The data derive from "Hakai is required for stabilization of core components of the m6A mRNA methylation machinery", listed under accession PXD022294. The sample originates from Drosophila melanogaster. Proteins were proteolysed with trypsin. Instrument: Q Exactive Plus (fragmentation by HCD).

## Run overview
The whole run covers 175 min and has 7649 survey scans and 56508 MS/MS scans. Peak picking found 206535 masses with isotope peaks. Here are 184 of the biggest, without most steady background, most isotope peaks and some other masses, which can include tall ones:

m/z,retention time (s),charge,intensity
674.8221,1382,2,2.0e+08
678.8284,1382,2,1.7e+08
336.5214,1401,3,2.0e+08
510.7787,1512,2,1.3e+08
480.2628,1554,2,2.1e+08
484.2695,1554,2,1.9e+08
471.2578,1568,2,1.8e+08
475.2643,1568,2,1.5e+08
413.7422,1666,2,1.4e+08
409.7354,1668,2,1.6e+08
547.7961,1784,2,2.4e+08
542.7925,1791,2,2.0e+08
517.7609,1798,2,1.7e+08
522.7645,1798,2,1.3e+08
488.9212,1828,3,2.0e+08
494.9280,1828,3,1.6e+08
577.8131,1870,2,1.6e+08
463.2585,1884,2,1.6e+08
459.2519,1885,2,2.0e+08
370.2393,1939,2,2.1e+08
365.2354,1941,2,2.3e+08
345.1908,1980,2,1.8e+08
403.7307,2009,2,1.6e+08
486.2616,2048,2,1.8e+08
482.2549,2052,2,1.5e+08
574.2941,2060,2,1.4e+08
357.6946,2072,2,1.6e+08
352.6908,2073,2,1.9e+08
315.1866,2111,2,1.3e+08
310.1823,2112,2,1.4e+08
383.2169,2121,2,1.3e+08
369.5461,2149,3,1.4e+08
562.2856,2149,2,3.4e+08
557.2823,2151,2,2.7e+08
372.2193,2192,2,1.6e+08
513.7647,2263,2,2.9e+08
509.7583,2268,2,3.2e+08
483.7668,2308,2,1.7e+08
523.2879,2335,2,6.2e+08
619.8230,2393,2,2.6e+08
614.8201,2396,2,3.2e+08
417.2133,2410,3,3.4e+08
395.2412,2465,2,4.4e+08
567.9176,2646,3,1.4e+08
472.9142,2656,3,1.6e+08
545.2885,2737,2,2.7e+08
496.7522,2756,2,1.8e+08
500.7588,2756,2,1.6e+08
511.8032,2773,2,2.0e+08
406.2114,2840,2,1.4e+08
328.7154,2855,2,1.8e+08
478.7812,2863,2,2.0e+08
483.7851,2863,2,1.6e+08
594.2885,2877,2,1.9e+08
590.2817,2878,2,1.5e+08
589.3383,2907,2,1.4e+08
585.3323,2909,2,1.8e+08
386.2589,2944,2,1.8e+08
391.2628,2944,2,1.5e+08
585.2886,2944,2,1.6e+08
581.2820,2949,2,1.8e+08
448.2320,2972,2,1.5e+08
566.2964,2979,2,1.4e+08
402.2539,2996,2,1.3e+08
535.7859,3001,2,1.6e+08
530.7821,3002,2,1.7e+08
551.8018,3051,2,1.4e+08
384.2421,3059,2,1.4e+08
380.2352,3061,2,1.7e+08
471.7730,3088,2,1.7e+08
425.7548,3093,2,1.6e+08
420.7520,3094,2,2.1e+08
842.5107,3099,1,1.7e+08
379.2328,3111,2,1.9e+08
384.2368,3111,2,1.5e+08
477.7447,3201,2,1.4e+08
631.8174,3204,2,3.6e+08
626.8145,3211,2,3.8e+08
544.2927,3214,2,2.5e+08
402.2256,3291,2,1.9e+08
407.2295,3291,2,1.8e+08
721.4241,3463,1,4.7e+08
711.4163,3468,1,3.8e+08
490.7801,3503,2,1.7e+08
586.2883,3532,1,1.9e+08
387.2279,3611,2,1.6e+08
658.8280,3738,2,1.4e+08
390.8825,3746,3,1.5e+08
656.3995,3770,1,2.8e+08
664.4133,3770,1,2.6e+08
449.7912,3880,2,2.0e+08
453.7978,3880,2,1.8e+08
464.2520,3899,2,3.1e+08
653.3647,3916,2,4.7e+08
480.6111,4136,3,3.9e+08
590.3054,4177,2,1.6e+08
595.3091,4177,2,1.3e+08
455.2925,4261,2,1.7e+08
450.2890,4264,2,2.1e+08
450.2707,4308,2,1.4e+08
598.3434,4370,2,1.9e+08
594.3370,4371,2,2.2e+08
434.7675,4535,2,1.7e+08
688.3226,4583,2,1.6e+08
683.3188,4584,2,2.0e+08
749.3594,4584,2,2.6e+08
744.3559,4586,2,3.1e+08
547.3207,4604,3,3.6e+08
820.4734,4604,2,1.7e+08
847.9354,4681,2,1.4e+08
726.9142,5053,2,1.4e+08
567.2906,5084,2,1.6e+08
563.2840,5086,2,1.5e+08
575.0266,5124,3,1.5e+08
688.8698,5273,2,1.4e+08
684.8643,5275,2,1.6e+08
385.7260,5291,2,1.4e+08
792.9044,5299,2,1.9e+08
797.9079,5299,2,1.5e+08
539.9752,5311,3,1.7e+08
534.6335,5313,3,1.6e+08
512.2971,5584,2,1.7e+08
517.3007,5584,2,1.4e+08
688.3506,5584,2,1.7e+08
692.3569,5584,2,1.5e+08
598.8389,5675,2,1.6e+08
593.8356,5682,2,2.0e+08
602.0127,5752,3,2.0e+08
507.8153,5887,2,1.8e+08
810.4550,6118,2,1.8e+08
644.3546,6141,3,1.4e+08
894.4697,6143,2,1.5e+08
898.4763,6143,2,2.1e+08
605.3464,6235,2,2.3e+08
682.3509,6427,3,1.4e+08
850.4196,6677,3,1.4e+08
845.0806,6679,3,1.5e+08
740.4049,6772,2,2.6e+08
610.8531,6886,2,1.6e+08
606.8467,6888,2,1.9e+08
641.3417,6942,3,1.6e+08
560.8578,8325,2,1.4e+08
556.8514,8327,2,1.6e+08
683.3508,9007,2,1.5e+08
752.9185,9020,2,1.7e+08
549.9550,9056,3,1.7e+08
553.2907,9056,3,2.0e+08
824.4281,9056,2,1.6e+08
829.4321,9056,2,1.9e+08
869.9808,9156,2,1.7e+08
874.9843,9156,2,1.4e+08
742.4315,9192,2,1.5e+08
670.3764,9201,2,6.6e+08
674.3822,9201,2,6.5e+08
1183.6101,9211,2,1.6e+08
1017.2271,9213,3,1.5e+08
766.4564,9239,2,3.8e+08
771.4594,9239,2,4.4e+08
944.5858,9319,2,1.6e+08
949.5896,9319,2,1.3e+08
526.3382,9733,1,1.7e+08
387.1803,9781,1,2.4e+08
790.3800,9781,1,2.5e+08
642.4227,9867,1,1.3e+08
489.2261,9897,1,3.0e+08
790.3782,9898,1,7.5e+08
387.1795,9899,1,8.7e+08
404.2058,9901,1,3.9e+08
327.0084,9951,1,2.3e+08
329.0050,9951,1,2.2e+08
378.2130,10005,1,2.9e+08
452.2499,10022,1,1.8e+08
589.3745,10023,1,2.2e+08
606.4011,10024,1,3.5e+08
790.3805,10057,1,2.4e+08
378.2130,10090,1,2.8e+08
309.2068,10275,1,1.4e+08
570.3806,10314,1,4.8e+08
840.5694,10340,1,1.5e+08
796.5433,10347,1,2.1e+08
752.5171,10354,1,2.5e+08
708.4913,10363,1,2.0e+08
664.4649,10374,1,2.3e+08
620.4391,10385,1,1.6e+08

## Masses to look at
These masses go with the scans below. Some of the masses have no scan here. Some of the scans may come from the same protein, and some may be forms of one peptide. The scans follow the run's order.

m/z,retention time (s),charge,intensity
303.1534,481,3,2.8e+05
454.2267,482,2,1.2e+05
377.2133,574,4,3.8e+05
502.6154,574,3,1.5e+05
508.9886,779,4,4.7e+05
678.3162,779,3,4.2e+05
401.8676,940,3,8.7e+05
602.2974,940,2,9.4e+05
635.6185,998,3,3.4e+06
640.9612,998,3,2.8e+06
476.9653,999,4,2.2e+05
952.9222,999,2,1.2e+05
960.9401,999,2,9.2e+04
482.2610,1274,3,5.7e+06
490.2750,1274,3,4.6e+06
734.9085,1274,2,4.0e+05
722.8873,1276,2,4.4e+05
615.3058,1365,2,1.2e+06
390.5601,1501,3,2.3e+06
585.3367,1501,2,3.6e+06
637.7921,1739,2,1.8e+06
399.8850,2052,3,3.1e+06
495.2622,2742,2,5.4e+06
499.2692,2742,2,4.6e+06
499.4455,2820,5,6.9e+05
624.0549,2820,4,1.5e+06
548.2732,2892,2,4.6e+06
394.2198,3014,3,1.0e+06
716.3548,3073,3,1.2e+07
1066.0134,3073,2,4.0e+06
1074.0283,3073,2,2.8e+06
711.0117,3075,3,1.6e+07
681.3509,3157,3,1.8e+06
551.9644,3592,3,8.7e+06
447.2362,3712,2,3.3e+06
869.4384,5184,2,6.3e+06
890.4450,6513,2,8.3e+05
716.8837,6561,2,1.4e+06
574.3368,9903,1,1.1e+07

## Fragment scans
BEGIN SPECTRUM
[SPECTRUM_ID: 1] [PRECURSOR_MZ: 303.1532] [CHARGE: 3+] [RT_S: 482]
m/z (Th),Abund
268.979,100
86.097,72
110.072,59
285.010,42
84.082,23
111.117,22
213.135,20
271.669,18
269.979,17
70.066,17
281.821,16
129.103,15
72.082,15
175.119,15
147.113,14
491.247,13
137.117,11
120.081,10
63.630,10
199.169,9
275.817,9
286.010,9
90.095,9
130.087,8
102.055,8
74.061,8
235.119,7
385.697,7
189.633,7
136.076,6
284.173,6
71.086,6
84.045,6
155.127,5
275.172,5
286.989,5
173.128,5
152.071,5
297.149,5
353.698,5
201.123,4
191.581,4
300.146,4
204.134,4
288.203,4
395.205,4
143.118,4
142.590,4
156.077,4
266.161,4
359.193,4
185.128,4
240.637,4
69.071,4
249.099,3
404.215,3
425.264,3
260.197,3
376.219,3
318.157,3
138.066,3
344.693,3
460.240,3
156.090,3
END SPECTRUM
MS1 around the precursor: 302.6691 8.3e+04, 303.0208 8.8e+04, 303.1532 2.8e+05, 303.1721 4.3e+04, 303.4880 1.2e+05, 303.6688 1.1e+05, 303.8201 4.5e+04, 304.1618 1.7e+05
Explained peaks:
ion	m/z
y1	147.113
y1^2	74.061
y2	284.173
y2^2	142.590
y6^2	385.697
b2	235.119
b3^2	191.581
y1-H2O	129.103
y1-NH3	130.087
y2-H2O	266.161
y3-H2O	395.205
y6-CH4SO^2	353.698
b3-CH4SO	318.157
parent-CH4SO^3	281.821
parent-H2O^3	297.149
immonium P	70.066
immonium E-H2O	84.045
immonium K-NH3	84.082
immonium L/I	86.097
immonium E	102.055
immonium H	110.072
Peptide candidates: {"HPM[Oxidation]LEHK": "high"}

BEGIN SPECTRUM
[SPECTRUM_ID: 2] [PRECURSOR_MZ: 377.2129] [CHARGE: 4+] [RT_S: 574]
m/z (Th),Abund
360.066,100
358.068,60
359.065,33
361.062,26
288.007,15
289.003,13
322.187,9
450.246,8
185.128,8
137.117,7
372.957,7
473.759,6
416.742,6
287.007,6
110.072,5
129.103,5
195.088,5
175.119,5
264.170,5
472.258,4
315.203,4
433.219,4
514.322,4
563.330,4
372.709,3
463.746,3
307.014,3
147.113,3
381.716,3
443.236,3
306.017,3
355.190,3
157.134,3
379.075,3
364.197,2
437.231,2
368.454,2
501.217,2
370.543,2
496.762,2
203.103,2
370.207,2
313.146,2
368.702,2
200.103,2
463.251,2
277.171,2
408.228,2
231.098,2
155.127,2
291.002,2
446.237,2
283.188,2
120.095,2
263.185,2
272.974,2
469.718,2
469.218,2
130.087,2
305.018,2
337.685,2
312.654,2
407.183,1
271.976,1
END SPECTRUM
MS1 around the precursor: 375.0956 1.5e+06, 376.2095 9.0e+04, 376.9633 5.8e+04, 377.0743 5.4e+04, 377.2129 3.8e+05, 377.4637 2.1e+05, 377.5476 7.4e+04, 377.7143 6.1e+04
Explained peaks:
ion	m/z
y1	185.128
y2	322.187
y3	450.246
y4	563.330
y6^2	381.716
y7^2	446.237
y8^2	496.762
b2	264.170
b4	514.322
b6^2	372.709
b7^2	408.228
b8^2	472.258
y3-NH3	433.219
y5-NH3^2	337.685
y7-H2O^2	437.231
b6-NH3^2	364.197
b8-H2O^2	463.251
b8-NH3^2	463.746
parent-NH3^4	372.957
immonium H	110.072
Peptide candidates: {"R[Label:13C(6)15N(4)]PNK[Label:13C(6)15N(2)]TEAQIQHR[Label:13C(6)15N(4)]": "high"}

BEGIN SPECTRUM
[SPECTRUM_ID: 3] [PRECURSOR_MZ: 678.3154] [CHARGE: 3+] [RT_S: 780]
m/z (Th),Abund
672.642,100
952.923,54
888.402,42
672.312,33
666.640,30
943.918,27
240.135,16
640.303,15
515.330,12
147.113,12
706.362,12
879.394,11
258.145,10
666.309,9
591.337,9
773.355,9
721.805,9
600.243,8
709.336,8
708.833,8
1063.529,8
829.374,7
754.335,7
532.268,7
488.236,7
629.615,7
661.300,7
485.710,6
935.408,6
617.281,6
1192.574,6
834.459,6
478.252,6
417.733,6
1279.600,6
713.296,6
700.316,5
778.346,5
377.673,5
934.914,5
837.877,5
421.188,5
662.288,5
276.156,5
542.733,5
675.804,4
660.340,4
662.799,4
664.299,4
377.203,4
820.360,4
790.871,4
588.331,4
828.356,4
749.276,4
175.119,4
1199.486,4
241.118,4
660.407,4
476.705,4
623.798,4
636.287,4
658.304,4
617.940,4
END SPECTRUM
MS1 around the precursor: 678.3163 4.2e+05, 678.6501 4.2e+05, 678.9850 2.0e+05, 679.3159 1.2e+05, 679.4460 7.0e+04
Explained peaks:
ion	m/z
y1	147.113
y2	276.156
y3	377.203
y4	478.252
y5	591.337
y6	706.362
y7	834.459
y7^2	417.733
y9	1063.529
y9^2	532.268
y10	1192.574
y11	1279.600
y11^2	640.303
y12^2	708.833
y13^2	773.355
y14^2	837.877
y15^2	888.402
y16^2	952.923
b2	258.145
b4	488.236
b5	617.281
b6	754.335
b6^2	377.673
b7^2	421.188
b8^2	485.710
b9^2	542.733
b10	1199.486
b10^2	600.243
b11^2	664.299
b12^2	721.805
b13^2	778.346
b15^2	879.394
b16^2	943.918
y12-NH3^2	700.316
b2-H2O	240.135
b2-NH3	241.118
b8-H2O^2	476.705
b12-NH3^2	713.296
b14-NH3^2	820.360
b16-H2O^2	934.914
b16-NH3^2	935.408
parent-H2O^3	672.312
parent-NH3^3	672.642
y12^2 isotope	709.336
Peptide candidates: {"KETEEHSENDKDLTTEK": "high"}

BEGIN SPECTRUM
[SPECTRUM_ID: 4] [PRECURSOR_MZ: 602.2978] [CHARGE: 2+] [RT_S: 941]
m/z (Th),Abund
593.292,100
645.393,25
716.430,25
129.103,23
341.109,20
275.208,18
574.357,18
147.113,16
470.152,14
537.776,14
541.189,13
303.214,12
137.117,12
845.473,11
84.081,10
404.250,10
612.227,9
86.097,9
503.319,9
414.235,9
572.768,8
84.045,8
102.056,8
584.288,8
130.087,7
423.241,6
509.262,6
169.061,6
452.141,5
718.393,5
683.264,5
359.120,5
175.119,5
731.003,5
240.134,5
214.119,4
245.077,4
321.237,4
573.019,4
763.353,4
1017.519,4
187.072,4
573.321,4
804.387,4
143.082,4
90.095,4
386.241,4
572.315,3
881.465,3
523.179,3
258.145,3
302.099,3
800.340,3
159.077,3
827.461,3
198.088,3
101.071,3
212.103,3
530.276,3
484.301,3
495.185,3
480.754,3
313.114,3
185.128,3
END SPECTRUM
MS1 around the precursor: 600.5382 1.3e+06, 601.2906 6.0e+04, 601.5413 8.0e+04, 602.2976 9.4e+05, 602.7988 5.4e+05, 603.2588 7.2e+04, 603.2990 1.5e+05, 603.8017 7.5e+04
Explained peaks:
ion	m/z
y1	147.113
y2	275.208
y3	404.250
y4	503.319
y5	574.357
y6	645.393
y7	716.430
y8	845.473
y8^2	423.241
y9^2	480.754
y10	1017.519
y10^2	509.262
y11^2	537.776
b2	187.072
b4	359.120
b9	800.340
y1-H2O	129.103
y1-NH3	130.087
y3-H2O	386.241
y8-H2O	827.461
y8-H2O^2	414.235
b2-H2O	169.061
b4-H2O	341.109
b5-H2O	470.152
b6-H2O	541.189
b7-H2O	612.227
b8-H2O	683.264
a1	102.056
a2	159.077
parent-H2O^2	593.292
internal AA	143.082
internal AAA	214.119
internal EK-H2O	240.134
internal DE	245.077
internal EK	258.145
internal GDE	302.099
immonium E-H2O	84.045
immonium K-NH3	84.081
Peptide candidates: {"EGGDEAAAVEKK": "high"}

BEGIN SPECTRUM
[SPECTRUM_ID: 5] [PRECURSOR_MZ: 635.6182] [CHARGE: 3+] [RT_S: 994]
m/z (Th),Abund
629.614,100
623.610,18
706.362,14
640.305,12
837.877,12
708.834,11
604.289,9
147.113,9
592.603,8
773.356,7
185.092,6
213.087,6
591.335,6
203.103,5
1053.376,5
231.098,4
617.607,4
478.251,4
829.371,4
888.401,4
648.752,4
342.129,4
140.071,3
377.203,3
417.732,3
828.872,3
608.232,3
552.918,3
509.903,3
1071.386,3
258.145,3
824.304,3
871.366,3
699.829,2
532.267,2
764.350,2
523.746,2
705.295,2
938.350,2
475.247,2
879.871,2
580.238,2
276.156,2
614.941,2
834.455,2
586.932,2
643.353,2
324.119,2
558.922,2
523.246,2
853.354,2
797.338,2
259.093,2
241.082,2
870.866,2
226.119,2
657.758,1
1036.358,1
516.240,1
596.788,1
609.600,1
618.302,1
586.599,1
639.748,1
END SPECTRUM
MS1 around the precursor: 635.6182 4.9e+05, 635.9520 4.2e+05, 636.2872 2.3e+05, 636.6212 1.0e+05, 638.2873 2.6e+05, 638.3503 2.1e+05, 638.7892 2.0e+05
Compared with scan 3, this peptide measures about 128.09 Da lighter. Recurring here: that scan's y7, y7^2, y9^2, y11^2, y12^2, y13^2, y14^2 and y15^2. Shifted by that mass, divided by the ion's charge: that scan's b10 to 1071.386 (b9 here), b12^2 to 657.758 (b11^2 here), b16^2 to 879.871 (b15^2 here).
Explained peaks:
ion	m/z
y1	147.113
y2	276.156
y3	377.203
y4	478.251
y5	591.335
y6	706.362
y7	834.455
y7^2	417.732
y8^2	475.247
y9^2	532.267
y10^2	596.788
y11^2	640.305
y12^2	708.834
y13^2	773.356
y14^2	837.877
y14^3	558.922
y15^2	888.401
y15^3	592.603
b2	231.098
b9	1071.386
b11^2	657.758
b15^2	879.871
y2-H2O	258.145
y12-H2O^2	699.829
y13-H2O^2	764.350
y14-H2O^2	828.872
y14-NH3^2	829.371
b2-H2O	213.087
b3-H2O	342.129
b5-H2O	608.232
b7-H2O	824.304
b8-H2O	938.350
b9-H2O	1053.376
b11-H2O^2	648.752
b12-H2O^2	705.295
b15-H2O^2	870.866
a2	203.103
parent-H2O^3	629.614
internal EE-H2O	241.082
internal EE	259.093
b15-H2O^2 isotope	871.366
Peptide candidates: {"ETEEHSENDKDLTTEK": "high"}

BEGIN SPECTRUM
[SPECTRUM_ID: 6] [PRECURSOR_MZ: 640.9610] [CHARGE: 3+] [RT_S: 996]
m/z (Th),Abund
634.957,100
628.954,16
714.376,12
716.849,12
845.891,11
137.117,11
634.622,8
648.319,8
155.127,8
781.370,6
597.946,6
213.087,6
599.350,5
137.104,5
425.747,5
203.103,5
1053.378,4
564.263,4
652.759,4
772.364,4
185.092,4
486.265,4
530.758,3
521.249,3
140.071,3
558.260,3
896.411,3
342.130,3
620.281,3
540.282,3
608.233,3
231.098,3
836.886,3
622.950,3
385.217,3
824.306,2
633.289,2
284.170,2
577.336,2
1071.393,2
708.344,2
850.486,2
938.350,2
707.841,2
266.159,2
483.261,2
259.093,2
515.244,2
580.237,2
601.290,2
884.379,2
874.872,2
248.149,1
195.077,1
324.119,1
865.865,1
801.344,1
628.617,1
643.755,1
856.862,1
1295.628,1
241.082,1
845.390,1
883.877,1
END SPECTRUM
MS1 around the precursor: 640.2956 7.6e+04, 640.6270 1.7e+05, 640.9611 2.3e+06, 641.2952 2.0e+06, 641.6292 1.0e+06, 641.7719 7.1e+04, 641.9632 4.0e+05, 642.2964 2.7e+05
Compared with scan 5, this peptide measures about 16.03 Da heavier. Recurring here: scan 5's b2 and b9. Shifted by that mass, divided by the ion's charge: that scan's y7 to 850.486, y7^2 to 425.747, y8^2 to 483.261, y9^2 to 540.282, y11^2 to 648.319.
Explained peaks:
ion	m/z
y1	155.127
y2	284.170
y3	385.217
y4	486.265
y5	599.350
y6	714.376
y7	850.486
y7^2	425.747
y8^2	483.261
y9^2	540.282
y11	1295.628
y11^2	648.319
y12^2	716.849
y13^2	781.370
y13^3	521.249
y14^2	845.891
y14^3	564.263
y15^2	896.411
y15^3	597.946
b2	231.098
b9	1071.393
b15^2	883.877
y1-H2O	137.117
y2-H2O	266.159
y12-H2O^2	707.841
y13-H2O^2	772.364
y14-H2O^2	836.886
b2-H2O	213.087
b3-H2O	342.130
b5-H2O	608.233
b7-H2O	824.306
b8-H2O	938.350
b9-H2O	1053.378
b11-H2O^2	652.759
b15-H2O^2	874.872
a2	203.103
parent-H2O^3	634.957
internal EE-H2O	241.082
internal EE	259.093
y12-H2O^2 isotope	708.344
b15^2 isotope	884.379
Peptide candidates: {"ETEEHSENDK[Label:13C(6)15N(2)]DLTTEK[Label:13C(6)15N(2)]": "high"}

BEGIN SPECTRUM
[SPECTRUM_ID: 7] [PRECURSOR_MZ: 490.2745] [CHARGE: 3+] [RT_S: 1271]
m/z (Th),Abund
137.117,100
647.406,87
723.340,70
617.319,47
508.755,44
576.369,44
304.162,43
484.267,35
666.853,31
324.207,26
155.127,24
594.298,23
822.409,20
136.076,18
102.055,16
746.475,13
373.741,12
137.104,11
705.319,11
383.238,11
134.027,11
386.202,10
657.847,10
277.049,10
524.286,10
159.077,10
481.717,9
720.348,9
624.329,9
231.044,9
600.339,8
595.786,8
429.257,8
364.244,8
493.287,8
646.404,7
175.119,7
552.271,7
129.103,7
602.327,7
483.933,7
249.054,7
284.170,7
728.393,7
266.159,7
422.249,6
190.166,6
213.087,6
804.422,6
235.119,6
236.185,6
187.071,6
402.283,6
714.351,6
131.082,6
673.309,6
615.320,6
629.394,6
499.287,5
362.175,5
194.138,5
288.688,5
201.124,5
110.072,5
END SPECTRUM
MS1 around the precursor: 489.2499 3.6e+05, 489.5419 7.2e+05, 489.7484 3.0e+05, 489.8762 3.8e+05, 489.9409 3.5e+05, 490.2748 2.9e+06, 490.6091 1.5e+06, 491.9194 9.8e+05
Explained peaks:
ion	m/z
y1	155.127
y2	284.170
y3	383.238
y5	576.369
y5^2	288.688
y6	647.406
y6^2	324.207
y7	746.475
y7^2	373.741
y10^2	524.286
y12^2	617.319
y13^2	666.853
b2	236.185
b4	422.249
b6	594.298
b7	723.340
b7^2	362.175
b8	822.409
b13^2	657.847
y1-H2O	137.117
y2-H2O	266.159
y6-H2O	629.394
y8-H2O^2	429.257
parent-H2O^3	484.267
internal GE-CO	159.077
internal GE	187.071
internal GK[Label:13C(6)15N(2)]	194.138
internal VAGK[Label:13C(6)15N(2)]	364.244
immonium E	102.055
Peptide candidates: {"K[Label:13C(6)15N(2)]VGEGDEVAGK[Label:13C(6)15N(2)]VEK[Label:13C(6)15N(2)]": "high"}

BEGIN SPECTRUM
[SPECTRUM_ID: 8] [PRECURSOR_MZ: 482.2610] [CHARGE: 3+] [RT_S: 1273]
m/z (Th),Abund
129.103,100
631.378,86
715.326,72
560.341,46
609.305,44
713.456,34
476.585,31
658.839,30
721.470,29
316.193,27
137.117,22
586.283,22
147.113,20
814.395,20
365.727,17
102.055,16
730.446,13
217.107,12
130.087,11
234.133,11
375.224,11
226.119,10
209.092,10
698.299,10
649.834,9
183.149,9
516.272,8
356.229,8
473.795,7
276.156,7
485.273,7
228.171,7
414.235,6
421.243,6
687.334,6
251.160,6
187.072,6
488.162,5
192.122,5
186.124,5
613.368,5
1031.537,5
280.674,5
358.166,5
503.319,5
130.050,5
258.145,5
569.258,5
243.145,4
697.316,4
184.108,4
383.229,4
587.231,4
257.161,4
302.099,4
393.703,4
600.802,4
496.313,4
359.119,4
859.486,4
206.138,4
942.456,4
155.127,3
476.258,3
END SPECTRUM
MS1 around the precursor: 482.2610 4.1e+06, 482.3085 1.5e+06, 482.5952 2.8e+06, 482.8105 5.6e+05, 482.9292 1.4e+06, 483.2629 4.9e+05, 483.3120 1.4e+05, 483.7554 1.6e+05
Explained peaks:
ion	m/z
y1	147.113
y2	276.156
y3	375.224
y4	503.319
y5	560.341
y5^2	280.674
y6	631.378
y6^2	316.193
y7	730.446
y7^2	365.727
y8	859.486
y10	1031.537
y10^2	516.272
y12^2	609.305
y13^2	658.839
b2	228.171
b4	414.235
b6	586.283
b7	715.326
b7^2	358.166
b8	814.395
b10	942.456
b13^2	649.834
y1-H2O	129.103
y1-NH3	130.087
y2-H2O	258.145
y6-H2O	613.368
y8-H2O^2	421.243
b6-NH3	569.258
b7-H2O	697.316
b7-NH3	698.299
a7	687.334
parent-H2O^3	476.258
parent-NH3^3	476.585
internal GK	186.124
internal GE	187.072
internal AGK	257.161
internal EGD	302.099
internal VAGK	356.229
internal GEGD	359.119
immonium E	102.055
Peptide candidates: {"KVGEGDEVAGKVEK": "high"}

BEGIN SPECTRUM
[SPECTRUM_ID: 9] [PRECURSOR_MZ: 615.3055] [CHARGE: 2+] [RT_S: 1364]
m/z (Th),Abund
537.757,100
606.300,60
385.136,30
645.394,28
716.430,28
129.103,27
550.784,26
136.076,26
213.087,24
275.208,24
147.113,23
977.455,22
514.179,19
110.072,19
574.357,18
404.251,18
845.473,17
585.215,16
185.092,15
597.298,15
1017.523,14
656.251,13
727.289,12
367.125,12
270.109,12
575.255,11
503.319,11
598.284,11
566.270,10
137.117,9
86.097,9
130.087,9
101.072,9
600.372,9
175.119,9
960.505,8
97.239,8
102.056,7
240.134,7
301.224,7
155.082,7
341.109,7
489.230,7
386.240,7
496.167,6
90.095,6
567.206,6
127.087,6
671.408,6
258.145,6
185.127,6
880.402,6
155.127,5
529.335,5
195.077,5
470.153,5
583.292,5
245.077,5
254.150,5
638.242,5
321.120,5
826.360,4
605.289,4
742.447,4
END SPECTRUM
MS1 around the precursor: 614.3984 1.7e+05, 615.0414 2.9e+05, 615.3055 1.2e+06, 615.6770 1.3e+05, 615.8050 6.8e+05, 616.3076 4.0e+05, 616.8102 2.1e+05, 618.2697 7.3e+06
Against scan 4, this peptide measures about 26.02 Da heavier. Recurring here: scan 4's y2, y3, y4, y5, y6, y7, y8 and y10. Moved by the same mass: scan 4's b2 to 213.087, b4 to 385.136, b9 to 826.360.
Explained peaks:
ion	m/z
y1	147.113
y2	275.208
y3	404.251
y4	503.319
y5	574.357
y6	645.394
y7	716.430
y8	845.473
y9	960.505
y10	1017.523
b2	213.087
b3	270.109
b4	385.136
b5	514.179
b6	585.215
b7	656.251
b8	727.289
b9	826.360
y1-H2O	129.103
y1-NH3	130.087
y3-H2O	386.240
b2-H2O	195.077
b4-H2O	367.125
b5-H2O	496.167
b6-H2O	567.206
b7-H2O	638.242
a2	185.092
parent-H2O^2	606.300
internal EK-H2O	240.134
internal DE	245.077
internal EK	258.145
immonium E	102.056
Peptide candidates: {"[Delta:H(2)C(2)]-EGGDEAAAVEKK": "low"}

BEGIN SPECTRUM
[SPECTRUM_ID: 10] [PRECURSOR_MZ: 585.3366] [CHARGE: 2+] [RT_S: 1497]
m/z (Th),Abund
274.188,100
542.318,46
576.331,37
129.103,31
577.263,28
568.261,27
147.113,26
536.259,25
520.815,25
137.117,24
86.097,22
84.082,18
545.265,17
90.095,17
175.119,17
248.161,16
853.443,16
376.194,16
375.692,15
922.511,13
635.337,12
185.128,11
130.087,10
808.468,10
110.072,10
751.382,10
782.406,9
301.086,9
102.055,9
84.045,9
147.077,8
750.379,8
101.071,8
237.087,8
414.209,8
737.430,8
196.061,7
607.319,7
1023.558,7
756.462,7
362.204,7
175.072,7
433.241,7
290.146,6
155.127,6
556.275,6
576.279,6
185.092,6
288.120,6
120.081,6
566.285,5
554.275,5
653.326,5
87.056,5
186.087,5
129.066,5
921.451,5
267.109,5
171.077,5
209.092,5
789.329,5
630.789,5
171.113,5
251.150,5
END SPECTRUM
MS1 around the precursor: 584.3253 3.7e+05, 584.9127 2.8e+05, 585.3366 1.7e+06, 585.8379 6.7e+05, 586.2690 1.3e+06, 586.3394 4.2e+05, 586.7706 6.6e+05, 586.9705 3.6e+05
Explained peaks:
ion	m/z
y1	147.113
y2	248.161
y3	362.204
y4	433.241
y7	756.462
y9^2	520.815
b3	414.209
b6	737.430
b7	808.468
b8	922.511
b9	1023.558
y1-H2O	129.103
y1-NH3	130.087
b5-NH3	607.319
a1	102.055
parent-H2O^2	576.331
immonium E-H2O	84.045
immonium K-NH3	84.082
immonium L/I	86.097
immonium N	87.056
immonium Q	101.071
Peptide candidates: {"EQRPLLANTK": "high"}

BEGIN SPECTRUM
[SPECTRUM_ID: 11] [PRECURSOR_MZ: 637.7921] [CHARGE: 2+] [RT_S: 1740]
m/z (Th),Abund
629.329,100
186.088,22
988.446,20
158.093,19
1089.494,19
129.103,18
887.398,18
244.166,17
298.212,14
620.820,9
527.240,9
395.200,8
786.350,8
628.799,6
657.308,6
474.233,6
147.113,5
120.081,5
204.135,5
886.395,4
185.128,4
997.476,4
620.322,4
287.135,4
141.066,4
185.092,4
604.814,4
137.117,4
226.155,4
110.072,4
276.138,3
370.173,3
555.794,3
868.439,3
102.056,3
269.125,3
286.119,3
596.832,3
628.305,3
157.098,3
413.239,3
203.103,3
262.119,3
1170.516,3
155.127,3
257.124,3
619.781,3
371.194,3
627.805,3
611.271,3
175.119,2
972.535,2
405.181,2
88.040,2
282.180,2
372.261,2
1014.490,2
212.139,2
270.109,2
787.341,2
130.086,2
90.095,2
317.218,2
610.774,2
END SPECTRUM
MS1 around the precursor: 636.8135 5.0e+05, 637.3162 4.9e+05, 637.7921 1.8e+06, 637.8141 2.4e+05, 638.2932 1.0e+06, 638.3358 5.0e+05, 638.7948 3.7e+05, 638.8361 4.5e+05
Explained peaks:
ion	m/z
y1	185.128
y2	298.212
y3	413.239
y5	657.308
y6	786.350
y7	887.398
y8	988.446
y9	1089.494
b2	186.088
b3	287.135
b3-H2O	269.125
b3-NH3	270.109
b4-H2O	370.173
a2	158.093
immonium D	88.040
immonium E	102.056
Peptide candidates: {"NATTTEEDDLR[Label:13C(6)15N(4)]": "high"}

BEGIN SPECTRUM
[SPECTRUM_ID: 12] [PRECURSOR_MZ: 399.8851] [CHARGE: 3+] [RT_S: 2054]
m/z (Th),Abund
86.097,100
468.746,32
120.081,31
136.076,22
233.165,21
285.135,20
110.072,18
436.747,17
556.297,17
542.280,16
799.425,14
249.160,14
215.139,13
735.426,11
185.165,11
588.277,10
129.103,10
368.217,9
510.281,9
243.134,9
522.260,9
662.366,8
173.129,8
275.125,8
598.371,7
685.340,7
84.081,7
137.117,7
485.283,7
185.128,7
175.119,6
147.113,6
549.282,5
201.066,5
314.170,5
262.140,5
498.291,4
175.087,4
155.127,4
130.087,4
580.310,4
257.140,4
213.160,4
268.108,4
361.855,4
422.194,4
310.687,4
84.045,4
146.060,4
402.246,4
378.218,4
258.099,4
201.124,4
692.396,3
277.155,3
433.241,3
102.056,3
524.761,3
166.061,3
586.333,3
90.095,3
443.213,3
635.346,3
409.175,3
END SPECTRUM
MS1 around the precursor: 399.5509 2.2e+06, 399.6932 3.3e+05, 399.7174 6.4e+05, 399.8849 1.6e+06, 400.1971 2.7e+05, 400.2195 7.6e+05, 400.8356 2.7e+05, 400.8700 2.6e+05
Explained peaks:
ion	m/z
y1	175.119
y3	402.246
y4	549.282
y5	662.366
y6	799.425
y7^2	468.746
y8^2	542.280
y8^3	361.855
y4-CH4SO	485.283
y5-CH4SO	598.371
y6-CH4SO	735.426
y7-CH4SO^2	436.747
y8-CH4SO^2	510.281
a2	233.165
parent-CH4SO^3	378.218
internal FH-CO	257.140
internal HH	275.125
internal FH	285.135
internal FHH	422.194
immonium L/I	86.097
immonium H	110.072
immonium F	120.081
Peptide candidates: {"LFHHIM[Oxidation]NIR at M+1": "high"}

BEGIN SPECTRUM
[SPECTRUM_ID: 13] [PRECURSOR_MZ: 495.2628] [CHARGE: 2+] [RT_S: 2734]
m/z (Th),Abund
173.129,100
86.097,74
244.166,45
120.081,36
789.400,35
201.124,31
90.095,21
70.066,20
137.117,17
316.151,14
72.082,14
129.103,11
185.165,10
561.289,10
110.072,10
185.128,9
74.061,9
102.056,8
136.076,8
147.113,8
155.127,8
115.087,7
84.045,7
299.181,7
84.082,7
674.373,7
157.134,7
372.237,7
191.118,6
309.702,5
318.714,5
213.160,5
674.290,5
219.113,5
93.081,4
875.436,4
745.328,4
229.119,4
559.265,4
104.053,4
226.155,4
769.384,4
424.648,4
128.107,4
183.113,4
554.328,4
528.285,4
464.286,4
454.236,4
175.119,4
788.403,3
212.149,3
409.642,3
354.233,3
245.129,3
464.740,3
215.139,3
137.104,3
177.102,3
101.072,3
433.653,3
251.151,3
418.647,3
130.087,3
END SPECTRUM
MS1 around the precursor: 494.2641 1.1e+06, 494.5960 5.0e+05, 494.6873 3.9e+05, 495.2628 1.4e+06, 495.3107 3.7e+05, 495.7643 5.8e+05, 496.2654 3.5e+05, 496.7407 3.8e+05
Explained peaks:
ion	m/z
y1	147.113
y2	244.166
y5	561.289
y6	674.373
y7	789.400
b2	201.124
b3	316.151
y1-H2O	129.103
y1-NH3	130.087
y2-H2O	226.155
b2-H2O	183.113
a2	173.129
internal IT	215.139
internal ID	229.119
immonium P	70.066
immonium T	74.061
immonium K-NH3	84.082
immonium L/I	86.097
Peptide candidates: {"SIDITTDPK": "high"}

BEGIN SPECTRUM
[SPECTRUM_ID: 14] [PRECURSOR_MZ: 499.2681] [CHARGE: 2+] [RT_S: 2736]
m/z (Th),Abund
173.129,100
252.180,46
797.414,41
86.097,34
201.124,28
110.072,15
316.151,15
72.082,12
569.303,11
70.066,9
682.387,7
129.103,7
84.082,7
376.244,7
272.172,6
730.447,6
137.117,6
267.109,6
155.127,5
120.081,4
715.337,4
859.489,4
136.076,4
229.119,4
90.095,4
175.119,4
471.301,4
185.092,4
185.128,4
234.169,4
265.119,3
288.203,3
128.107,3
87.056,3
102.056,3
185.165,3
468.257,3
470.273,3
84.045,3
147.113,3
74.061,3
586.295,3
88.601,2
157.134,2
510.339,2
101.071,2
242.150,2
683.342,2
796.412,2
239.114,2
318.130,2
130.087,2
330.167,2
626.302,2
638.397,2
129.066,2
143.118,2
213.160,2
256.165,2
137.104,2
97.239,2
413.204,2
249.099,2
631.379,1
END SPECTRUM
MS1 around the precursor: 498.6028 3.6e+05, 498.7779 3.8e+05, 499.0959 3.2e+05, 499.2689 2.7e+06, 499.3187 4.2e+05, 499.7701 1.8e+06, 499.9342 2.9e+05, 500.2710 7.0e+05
Relative to scan 13, this peptide measures about 8.01 Da heavier. The peaks in common include that scan's b2 and b3. Shifted by that mass: that scan's y1 to 155.127, y2 to 252.180, y5 to 569.303, y6 to 682.387, y7 to 797.414.
Explained peaks:
ion	m/z
y1	155.127
y2	252.180
y4	468.257
y5	569.303
y6	682.387
y7	797.414
b2	201.124
b3	316.151
y1-H2O	137.117
y2-H2O	234.169
a2	173.129
internal ID	229.119
internal TTD	318.130
internal DIT	330.167
immonium P	70.066
immonium T	74.061
immonium L/I	86.097
Peptide candidates: {"SIDITTDPK[Label:13C(6)15N(2)]": "high"}

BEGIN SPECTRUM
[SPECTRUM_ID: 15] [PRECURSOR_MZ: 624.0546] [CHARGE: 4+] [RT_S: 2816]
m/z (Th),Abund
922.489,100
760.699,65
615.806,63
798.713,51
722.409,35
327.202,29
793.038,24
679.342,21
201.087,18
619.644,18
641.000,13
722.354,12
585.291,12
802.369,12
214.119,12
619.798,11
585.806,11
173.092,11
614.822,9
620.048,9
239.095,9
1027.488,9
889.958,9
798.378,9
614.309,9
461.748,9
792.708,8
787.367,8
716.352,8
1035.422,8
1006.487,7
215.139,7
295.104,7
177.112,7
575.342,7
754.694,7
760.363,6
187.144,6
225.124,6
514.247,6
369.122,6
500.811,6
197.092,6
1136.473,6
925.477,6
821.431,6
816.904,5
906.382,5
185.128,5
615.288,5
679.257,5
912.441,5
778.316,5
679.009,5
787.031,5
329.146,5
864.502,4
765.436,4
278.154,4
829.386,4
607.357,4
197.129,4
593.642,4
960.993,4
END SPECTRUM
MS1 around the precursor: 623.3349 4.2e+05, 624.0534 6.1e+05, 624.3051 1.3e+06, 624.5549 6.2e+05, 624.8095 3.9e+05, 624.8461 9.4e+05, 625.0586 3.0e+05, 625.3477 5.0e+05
Explained peaks:
ion	m/z
y1	185.128
y6	829.386
y8	1027.488
y8^2	514.247
y13^2	821.431
y14^2	889.958
y14^3	593.642
y15^2	925.477
y16^2	960.993
y16^3	641.000
y17^3	679.342
y18^3	722.354
y19^3	760.699
y20^3	798.713
b2	214.119
b3	329.146
b2-NH3	197.092
parent-NH3^4	619.798
parent-NH3^4 isotope	620.048
Peptide candidates: {"VNDEDAAHQR[Label:13C(6)15N(4)]PSK[Label:13C(6)15N(2)]PTGYNFYR[Label:13C(6)15N(4)]": "high"}

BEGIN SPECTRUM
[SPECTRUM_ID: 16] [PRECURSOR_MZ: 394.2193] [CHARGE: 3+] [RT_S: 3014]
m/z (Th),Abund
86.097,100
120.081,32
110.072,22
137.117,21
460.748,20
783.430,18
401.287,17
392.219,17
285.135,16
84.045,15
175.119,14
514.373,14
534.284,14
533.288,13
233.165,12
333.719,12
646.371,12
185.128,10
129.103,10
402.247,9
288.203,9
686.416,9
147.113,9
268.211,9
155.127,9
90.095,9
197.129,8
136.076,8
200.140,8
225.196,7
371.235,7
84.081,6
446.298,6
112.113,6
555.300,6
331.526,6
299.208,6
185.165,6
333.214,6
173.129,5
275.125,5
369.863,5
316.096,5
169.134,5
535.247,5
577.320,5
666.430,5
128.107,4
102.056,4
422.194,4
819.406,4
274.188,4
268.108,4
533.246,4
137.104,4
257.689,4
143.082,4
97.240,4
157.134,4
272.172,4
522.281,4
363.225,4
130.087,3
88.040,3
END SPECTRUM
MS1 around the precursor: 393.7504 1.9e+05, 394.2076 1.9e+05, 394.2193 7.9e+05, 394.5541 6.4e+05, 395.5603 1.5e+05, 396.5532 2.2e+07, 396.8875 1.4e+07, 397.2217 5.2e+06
Explained peaks:
ion	m/z
y1	175.119
y2	288.203
y3	402.247
y4	533.288
y5	646.371
y6	783.430
y6^2	392.219
y7^2	460.748
y8^2	534.284
a2	233.165
internal HH	275.125
internal FH	285.135
internal FHH	422.194
immonium L/I	86.097
immonium H	110.072
immonium F	120.081
Peptide candidates: {"LFHHIMNIR": "high"}

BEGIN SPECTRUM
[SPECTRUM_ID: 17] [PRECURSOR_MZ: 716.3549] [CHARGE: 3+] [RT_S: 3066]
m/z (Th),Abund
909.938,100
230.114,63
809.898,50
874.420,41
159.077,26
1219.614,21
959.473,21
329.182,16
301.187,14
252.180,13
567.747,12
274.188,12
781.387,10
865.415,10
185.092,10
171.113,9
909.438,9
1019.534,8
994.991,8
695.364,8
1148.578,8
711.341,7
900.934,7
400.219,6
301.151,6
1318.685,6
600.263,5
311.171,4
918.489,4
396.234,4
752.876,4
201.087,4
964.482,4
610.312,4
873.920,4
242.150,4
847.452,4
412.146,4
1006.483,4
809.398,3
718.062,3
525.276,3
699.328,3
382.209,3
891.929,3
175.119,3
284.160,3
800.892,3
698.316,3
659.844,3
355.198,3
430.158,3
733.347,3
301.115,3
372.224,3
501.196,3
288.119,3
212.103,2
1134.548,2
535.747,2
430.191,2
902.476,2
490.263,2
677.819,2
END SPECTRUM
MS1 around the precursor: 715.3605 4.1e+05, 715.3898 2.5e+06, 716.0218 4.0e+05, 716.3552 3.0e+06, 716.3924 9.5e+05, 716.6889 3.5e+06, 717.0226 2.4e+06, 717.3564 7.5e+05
Explained peaks:
ion	m/z
y2	252.180
y4	396.234
y5	525.276
y7	711.341
y8	847.452
y9	918.489
y10	1019.534
y11	1148.578
y12	1219.614
y12^2	610.312
y13	1318.685
y13^2	659.844
y14^2	695.364
y15^2	752.876
y16^2	781.387
y17^2	809.898
y18^2	874.420
y19^2	909.938
y20^2	959.473
y21^2	994.991
b2	159.077
b3	230.114
b4	329.182
b5	400.219
y17-H2O^2	800.892
y18-H2O^2	865.415
y19-H2O^2	900.934
b3-H2O	212.103
b4-H2O	311.171
b5-H2O	382.209
a4	301.187
a5	372.224
internal AV	171.113
internal SP	185.092
internal AE	201.087
internal AAV	242.150
internal GGDA	301.115
Peptide candidates: {"SAAVAEGGDAVAETAK[Label:13C(6)15N(2)]GEEGSPK[Label:13C(6)15N(2)]": "high"}

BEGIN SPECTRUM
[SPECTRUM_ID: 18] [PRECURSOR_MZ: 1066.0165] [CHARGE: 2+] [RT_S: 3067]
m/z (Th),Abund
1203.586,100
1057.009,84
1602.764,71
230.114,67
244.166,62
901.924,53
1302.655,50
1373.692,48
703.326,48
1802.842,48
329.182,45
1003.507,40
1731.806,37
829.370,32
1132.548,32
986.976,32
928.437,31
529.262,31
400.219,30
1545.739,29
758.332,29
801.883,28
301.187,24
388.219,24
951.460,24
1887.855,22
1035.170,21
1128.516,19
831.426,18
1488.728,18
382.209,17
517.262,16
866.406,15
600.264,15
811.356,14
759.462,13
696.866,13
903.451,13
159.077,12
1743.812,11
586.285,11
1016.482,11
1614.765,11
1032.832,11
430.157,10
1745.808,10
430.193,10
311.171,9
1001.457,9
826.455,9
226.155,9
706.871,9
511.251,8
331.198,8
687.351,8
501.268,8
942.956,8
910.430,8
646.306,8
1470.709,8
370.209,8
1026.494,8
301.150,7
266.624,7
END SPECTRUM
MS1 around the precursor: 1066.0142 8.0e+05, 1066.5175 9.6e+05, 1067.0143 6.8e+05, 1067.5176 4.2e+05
Compared with scan 17, this peptide measures about 16.02 Da lighter. The peaks in common include that scan's b2, b3, b4 and b5. Moved by the same mass: scan 17's y8 to 831.426, y10 to 1003.507, y11 to 1132.548, y12 to 1203.586, y13 to 1302.655.
Explained peaks:
ion	m/z
y2	244.166
y3	331.198
y4	388.219
y5	517.262
y6	646.306
y7	703.326
y8	831.426
y10	1003.507
y11	1132.548
y12	1203.586
y13	1302.655
y14	1373.692
y14^2	687.351
y15	1488.728
y16	1545.739
y17	1602.764
y17^2	801.883
y18	1731.806
y18^2	866.406
y19	1802.842
y19^2	901.924
y20^2	951.460
y21^2	986.976
b2	159.077
b3	230.114
b4	329.182
b5	400.219
b6	529.262
b7	586.285
b9	758.332
b10	829.370
b11	928.437
b13	1128.516
b18	1614.765
b19	1743.812
b21	1887.855
y2-H2O	226.155
y4-H2O	370.209
y15-H2O	1470.709
b4-H2O	311.171
b5-H2O	382.209
b6-H2O	511.251
b10-H2O	811.356
b11-H2O	910.430
a4	301.187
a6	501.268
parent-H2O^2	1057.009
Peptide candidates: {"SAAVAEGGDAVAETAKGEEGSPK": "high"}

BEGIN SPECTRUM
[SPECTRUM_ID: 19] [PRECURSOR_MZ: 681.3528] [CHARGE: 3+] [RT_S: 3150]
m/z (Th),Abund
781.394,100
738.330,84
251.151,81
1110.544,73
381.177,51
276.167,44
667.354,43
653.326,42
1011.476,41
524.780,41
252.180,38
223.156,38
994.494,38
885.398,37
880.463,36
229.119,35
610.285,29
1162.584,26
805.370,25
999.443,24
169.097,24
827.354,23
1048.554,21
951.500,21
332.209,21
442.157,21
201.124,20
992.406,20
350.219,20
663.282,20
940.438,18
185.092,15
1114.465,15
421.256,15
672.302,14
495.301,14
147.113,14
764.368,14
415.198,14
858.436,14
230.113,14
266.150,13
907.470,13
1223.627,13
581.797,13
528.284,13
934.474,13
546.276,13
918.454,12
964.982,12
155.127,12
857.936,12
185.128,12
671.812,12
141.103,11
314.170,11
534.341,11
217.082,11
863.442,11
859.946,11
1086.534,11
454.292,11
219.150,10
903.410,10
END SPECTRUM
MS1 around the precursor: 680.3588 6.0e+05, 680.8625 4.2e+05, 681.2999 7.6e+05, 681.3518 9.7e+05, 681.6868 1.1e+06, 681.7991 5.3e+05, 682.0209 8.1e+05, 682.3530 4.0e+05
Explained peaks:
ion	m/z
y1	155.127
y2	252.180
y5	495.301
y7	667.354
y8	781.394
y9	880.463
y10	951.500
y11	1048.554
y11^2	524.780
y17^2	857.936
y18^2	907.470
y19^2	964.982
b2	229.119
b9	994.494
b10^2	546.276
b11	1162.584
b11^2	581.797
y8-NH3	764.368
y9-NH3	863.442
y10-NH3	934.474
a2	201.124
y17^2 isotope	858.436
Peptide candidates: {"IDVDQK[Label:13C(6)15N(2)]TDAPAVNGDAATPK[Label:13C(6)15N(2)]": "high"}

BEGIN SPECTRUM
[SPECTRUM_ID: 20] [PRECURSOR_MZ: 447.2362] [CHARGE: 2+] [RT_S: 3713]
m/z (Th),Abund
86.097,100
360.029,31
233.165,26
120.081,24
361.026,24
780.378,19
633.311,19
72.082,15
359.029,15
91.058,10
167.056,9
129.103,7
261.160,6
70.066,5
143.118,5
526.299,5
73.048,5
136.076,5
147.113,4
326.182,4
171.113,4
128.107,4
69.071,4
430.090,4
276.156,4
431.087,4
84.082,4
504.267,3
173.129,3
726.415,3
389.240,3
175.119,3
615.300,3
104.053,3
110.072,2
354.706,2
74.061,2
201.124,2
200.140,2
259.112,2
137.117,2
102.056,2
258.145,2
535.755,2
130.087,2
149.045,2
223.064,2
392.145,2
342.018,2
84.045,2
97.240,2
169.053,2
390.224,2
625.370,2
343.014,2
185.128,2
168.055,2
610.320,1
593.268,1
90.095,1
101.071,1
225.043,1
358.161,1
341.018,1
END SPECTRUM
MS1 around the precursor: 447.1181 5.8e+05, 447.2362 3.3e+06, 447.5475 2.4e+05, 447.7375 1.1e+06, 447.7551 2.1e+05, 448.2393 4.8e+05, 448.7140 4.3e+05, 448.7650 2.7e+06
Explained peaks:
ion	m/z
y1	147.113
y2	276.156
y3	389.240
y4	504.267
y5	633.311
y6	780.378
b2	261.160
y1-H2O	129.103
y1-NH3	130.087
y2-H2O	258.145
y5-H2O	615.300
a2	233.165
internal EDL	358.161
internal FED	392.145
immonium E-H2O	84.045
immonium K-NH3	84.082
immonium L/I	86.097
immonium E	102.056
immonium F	120.081
Peptide candidates: {"IFEDLEK": "high"}

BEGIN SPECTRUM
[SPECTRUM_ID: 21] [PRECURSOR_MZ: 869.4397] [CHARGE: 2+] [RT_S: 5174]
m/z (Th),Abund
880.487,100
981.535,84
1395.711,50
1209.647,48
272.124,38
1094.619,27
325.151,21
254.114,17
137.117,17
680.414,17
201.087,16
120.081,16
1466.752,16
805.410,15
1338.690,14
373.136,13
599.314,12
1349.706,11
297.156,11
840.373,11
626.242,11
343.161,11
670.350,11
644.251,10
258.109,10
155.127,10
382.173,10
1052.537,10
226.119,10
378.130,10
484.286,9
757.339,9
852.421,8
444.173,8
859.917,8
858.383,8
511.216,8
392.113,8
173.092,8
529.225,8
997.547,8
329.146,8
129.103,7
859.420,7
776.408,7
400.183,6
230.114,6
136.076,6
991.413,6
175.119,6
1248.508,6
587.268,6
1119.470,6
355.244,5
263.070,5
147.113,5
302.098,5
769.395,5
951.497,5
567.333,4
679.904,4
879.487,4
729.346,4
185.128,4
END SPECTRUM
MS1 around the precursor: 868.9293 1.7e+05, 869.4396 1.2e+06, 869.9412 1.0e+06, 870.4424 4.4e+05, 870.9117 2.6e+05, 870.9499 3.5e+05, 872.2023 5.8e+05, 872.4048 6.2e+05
Explained peaks:
ion	m/z
y1	155.127
y3	355.244
y4	484.286
y5	599.314
y6	670.350
y8	880.487
y9	981.535
y10	1094.619
y11	1209.647
y12	1338.690
y13	1395.711
y14	1466.752
y15^2	769.395
b2	201.087
b3	272.124
b4	343.161
b5	400.183
b6	529.225
b7	644.251
b8	757.339
b9	858.383
y1-H2O	137.117
b3-H2O	254.114
b4-H2O	325.151
b5-H2O	382.173
b6-H2O	511.216
b7-H2O	626.242
b9-H2O	840.373
a2	173.092
a8	729.346
internal LA	185.128
internal AGE	258.109
internal GED	302.098
internal AAGE	329.146
internal AGED	373.136
Peptide candidates: {"EAAAGEDITPLADESIK[Label:13C(6)15N(2)]": "high"}

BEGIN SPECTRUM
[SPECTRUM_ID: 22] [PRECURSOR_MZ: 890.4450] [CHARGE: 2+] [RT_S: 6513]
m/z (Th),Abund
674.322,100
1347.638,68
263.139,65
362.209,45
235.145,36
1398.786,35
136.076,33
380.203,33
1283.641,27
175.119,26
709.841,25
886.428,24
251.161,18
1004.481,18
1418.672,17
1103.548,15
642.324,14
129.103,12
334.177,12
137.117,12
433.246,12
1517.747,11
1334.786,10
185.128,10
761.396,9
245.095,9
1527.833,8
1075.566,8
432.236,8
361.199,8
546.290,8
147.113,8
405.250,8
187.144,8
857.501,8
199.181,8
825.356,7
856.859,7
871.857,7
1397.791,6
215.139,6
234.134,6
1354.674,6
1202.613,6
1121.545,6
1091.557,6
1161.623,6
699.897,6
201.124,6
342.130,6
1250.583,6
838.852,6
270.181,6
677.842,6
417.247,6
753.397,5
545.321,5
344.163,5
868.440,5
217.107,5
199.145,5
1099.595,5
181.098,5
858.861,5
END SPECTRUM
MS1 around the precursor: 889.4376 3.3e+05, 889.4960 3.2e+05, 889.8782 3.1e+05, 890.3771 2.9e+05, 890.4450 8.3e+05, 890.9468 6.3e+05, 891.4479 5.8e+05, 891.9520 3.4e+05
Explained peaks:
ion	m/z
y1	175.119
y2	361.199
y3	432.236
y4	545.321
y6	761.396
y8	1004.481
y9	1103.548
y10	1250.583
y11	1347.638
y11^2	674.322
y12	1418.672
y12^2	709.841
y13	1517.747
b2	263.139
b3	362.209
b4	433.246
y11-CH4SO	1283.641
y11-CH4SO^2	642.324
y12-CH4SO	1354.674
y12-CH4SO^2	677.842
a2	235.145
a4	405.250
internal LA	185.128
internal VV	199.145
internal PM[Oxidation]	245.095
internal VVA	270.181
internal PM[Oxidation]V	344.163
immonium Y	136.076
Peptide candidates: {"YVVAPM[Oxidation]VDQSELAWR": "high"}

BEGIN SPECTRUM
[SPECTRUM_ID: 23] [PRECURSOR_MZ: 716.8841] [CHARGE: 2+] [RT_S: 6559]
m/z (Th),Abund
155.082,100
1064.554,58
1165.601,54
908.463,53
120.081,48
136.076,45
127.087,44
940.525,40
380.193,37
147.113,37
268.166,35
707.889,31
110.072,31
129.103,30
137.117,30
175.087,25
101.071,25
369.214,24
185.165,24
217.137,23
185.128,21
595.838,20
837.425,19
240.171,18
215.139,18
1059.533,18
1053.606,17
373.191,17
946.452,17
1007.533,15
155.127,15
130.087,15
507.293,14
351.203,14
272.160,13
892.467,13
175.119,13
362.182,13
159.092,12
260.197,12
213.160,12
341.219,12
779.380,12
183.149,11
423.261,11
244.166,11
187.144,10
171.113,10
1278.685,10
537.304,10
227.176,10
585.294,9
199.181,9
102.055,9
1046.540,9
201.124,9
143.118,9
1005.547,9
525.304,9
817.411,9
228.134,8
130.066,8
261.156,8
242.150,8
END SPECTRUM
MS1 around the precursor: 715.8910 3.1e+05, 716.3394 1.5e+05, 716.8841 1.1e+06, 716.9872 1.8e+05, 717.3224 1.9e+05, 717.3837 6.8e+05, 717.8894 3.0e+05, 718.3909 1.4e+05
Explained peaks:
ion	m/z
y1	147.113
y2	260.197
y3	423.261
y4	537.304
y6	837.425
y7	908.463
y8	1007.533
y9	1064.554
y10	1165.601
y11	1278.685
b2	155.082
b3	268.166
b4	369.214
b6	525.304
y1-H2O	129.103
y1-NH3	130.087
b4-H2O	351.203
b6-H2O	507.293
a2	127.087
a3	240.171
a4	341.219
internal VA-CO	143.118
internal VA	171.113
internal LT-CO	187.144
internal LT	215.139
internal GVA	228.134
internal LTG	272.160
immonium Y	136.076
immonium W	159.092
Peptide candidates: {"GPLTGVANWNYIK": "high"}

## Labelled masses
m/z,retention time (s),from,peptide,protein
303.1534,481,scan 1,HPM[Oxidation]LEHK,GH17801p (Q9VQ34)
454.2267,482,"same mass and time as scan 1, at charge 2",HPM[Oxidation]LEHK,GH17801p (Q9VQ34)
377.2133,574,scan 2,R[Label:13C(6)15N(4)]PNK[Label:13C(6)15N(2)]TEAQIQHR[Label:13C(6)15N(4)],Dus1
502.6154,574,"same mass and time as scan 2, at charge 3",R[Label:13C(6)15N(4)]PNK[Label:13C(6)15N(2)]TEAQIQHR[Label:13C(6)15N(4)],Dus1
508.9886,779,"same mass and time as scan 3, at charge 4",KETEEHSENDKDLTTEK,Akap200
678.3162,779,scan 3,KETEEHSENDKDLTTEK,Akap200
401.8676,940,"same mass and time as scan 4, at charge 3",EGGDEAAAVEKK,Akap200
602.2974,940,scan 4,EGGDEAAAVEKK,Akap200
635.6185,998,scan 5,ETEEHSENDKDLTTEK,Akap200
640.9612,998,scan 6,ETEEHSENDK[Label:13C(6)15N(2)]DLTTEK[Label:13C(6)15N(2)],Akap200
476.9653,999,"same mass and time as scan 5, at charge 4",ETEEHSENDKDLTTEK,Akap200
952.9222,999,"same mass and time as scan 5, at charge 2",ETEEHSENDKDLTTEK,Akap200
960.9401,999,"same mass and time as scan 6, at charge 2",ETEEHSENDK[Label:13C(6)15N(2)]DLTTEK[Label:13C(6)15N(2)],Akap200
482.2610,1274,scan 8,KVGEGDEVAGKVEK,Akap200
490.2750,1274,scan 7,K[Label:13C(6)15N(2)]VGEGDEVAGK[Label:13C(6)15N(2)]VEK[Label:13C(6)15N(2)],Akap200
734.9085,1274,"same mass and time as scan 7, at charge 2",K[Label:13C(6)15N(2)]VGEGDEVAGK[Label:13C(6)15N(2)]VEK[Label:13C(6)15N(2)],Akap200
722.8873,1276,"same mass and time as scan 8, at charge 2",KVGEGDEVAGKVEK,Akap200
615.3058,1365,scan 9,[Delta:H(2)C(2)]-EGGDEAAAVEKK (uncertain),"Akap200, if the peptide is right"
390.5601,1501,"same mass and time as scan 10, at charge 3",EQRPLLANTK,GH17801p (Q9VQ34)
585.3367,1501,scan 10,EQRPLLANTK,GH17801p (Q9VQ34)
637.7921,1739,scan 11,NATTTEEDDLR[Label:13C(6)15N(4)],GH17801p (Q9VQ34)
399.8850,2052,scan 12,LFHHIM[Oxidation]NIR at M+1,Dus1
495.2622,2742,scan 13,SIDITTDPK,Akap200
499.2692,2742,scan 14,SIDITTDPK[Label:13C(6)15N(2)],Akap200
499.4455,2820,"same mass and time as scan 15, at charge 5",VNDEDAAHQR[Label:13C(6)15N(4)]PSK[Label:13C(6)15N(2)]PTGYNFYR[Label:13C(6)15N(4)],Dus1
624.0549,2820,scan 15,VNDEDAAHQR[Label:13C(6)15N(4)]PSK[Label:13C(6)15N(2)]PTGYNFYR[Label:13C(6)15N(4)],Dus1
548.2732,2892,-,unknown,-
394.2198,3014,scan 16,LFHHIMNIR,Dus1
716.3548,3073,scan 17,SAAVAEGGDAVAETAK[Label:13C(6)15N(2)]GEEGSPK[Label:13C(6)15N(2)],Akap200
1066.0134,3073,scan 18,SAAVAEGGDAVAETAKGEEGSPK,Akap200
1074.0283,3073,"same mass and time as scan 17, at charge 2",SAAVAEGGDAVAETAK[Label:13C(6)15N(2)]GEEGSPK[Label:13C(6)15N(2)],Akap200
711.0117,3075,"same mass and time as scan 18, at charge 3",SAAVAEGGDAVAETAKGEEGSPK,Akap200
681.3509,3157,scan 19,IDVDQK[Label:13C(6)15N(2)]TDAPAVNGDAATPK[Label:13C(6)15N(2)],Akap200
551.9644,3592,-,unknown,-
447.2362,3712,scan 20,IFEDLEK,Dus1
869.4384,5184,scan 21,EAAAGEDITPLADESIK[Label:13C(6)15N(2)],Akap200
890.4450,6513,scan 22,YVVAPM[Oxidation]VDQSELAWR,Dus1
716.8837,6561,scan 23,GPLTGVANWNYIK,Dus1
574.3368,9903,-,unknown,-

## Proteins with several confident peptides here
- Scans 1, 10 and 11: 3 peptides of GH17801p (Dmel\CG17660, Q9VQ34). These scans cover residues 43-52, 140-146 and 491-501 of its 536 residues.
- Scans 2, 12, 15, 16, 20, 22 and 23: 6 peptides of tRNA-dihydrouridine(16/17) synthase [NAD(P)(+)]-like (Dus1, Q9VPM1). These scans cover residues 2-22, 30-44, 159-165, 192-204, 286-294 and 407-418 of its 505 residues.
- Scans 3, 4, 5, 6, 7, 8, 13, 14, 17, 18, 19 and 21: 8 peptides of A-kinase anchor protein 200 (Akap200, Q9VLL3). These scans cover residues 9-119 of its 753 residues. Scan 9 may belong here too.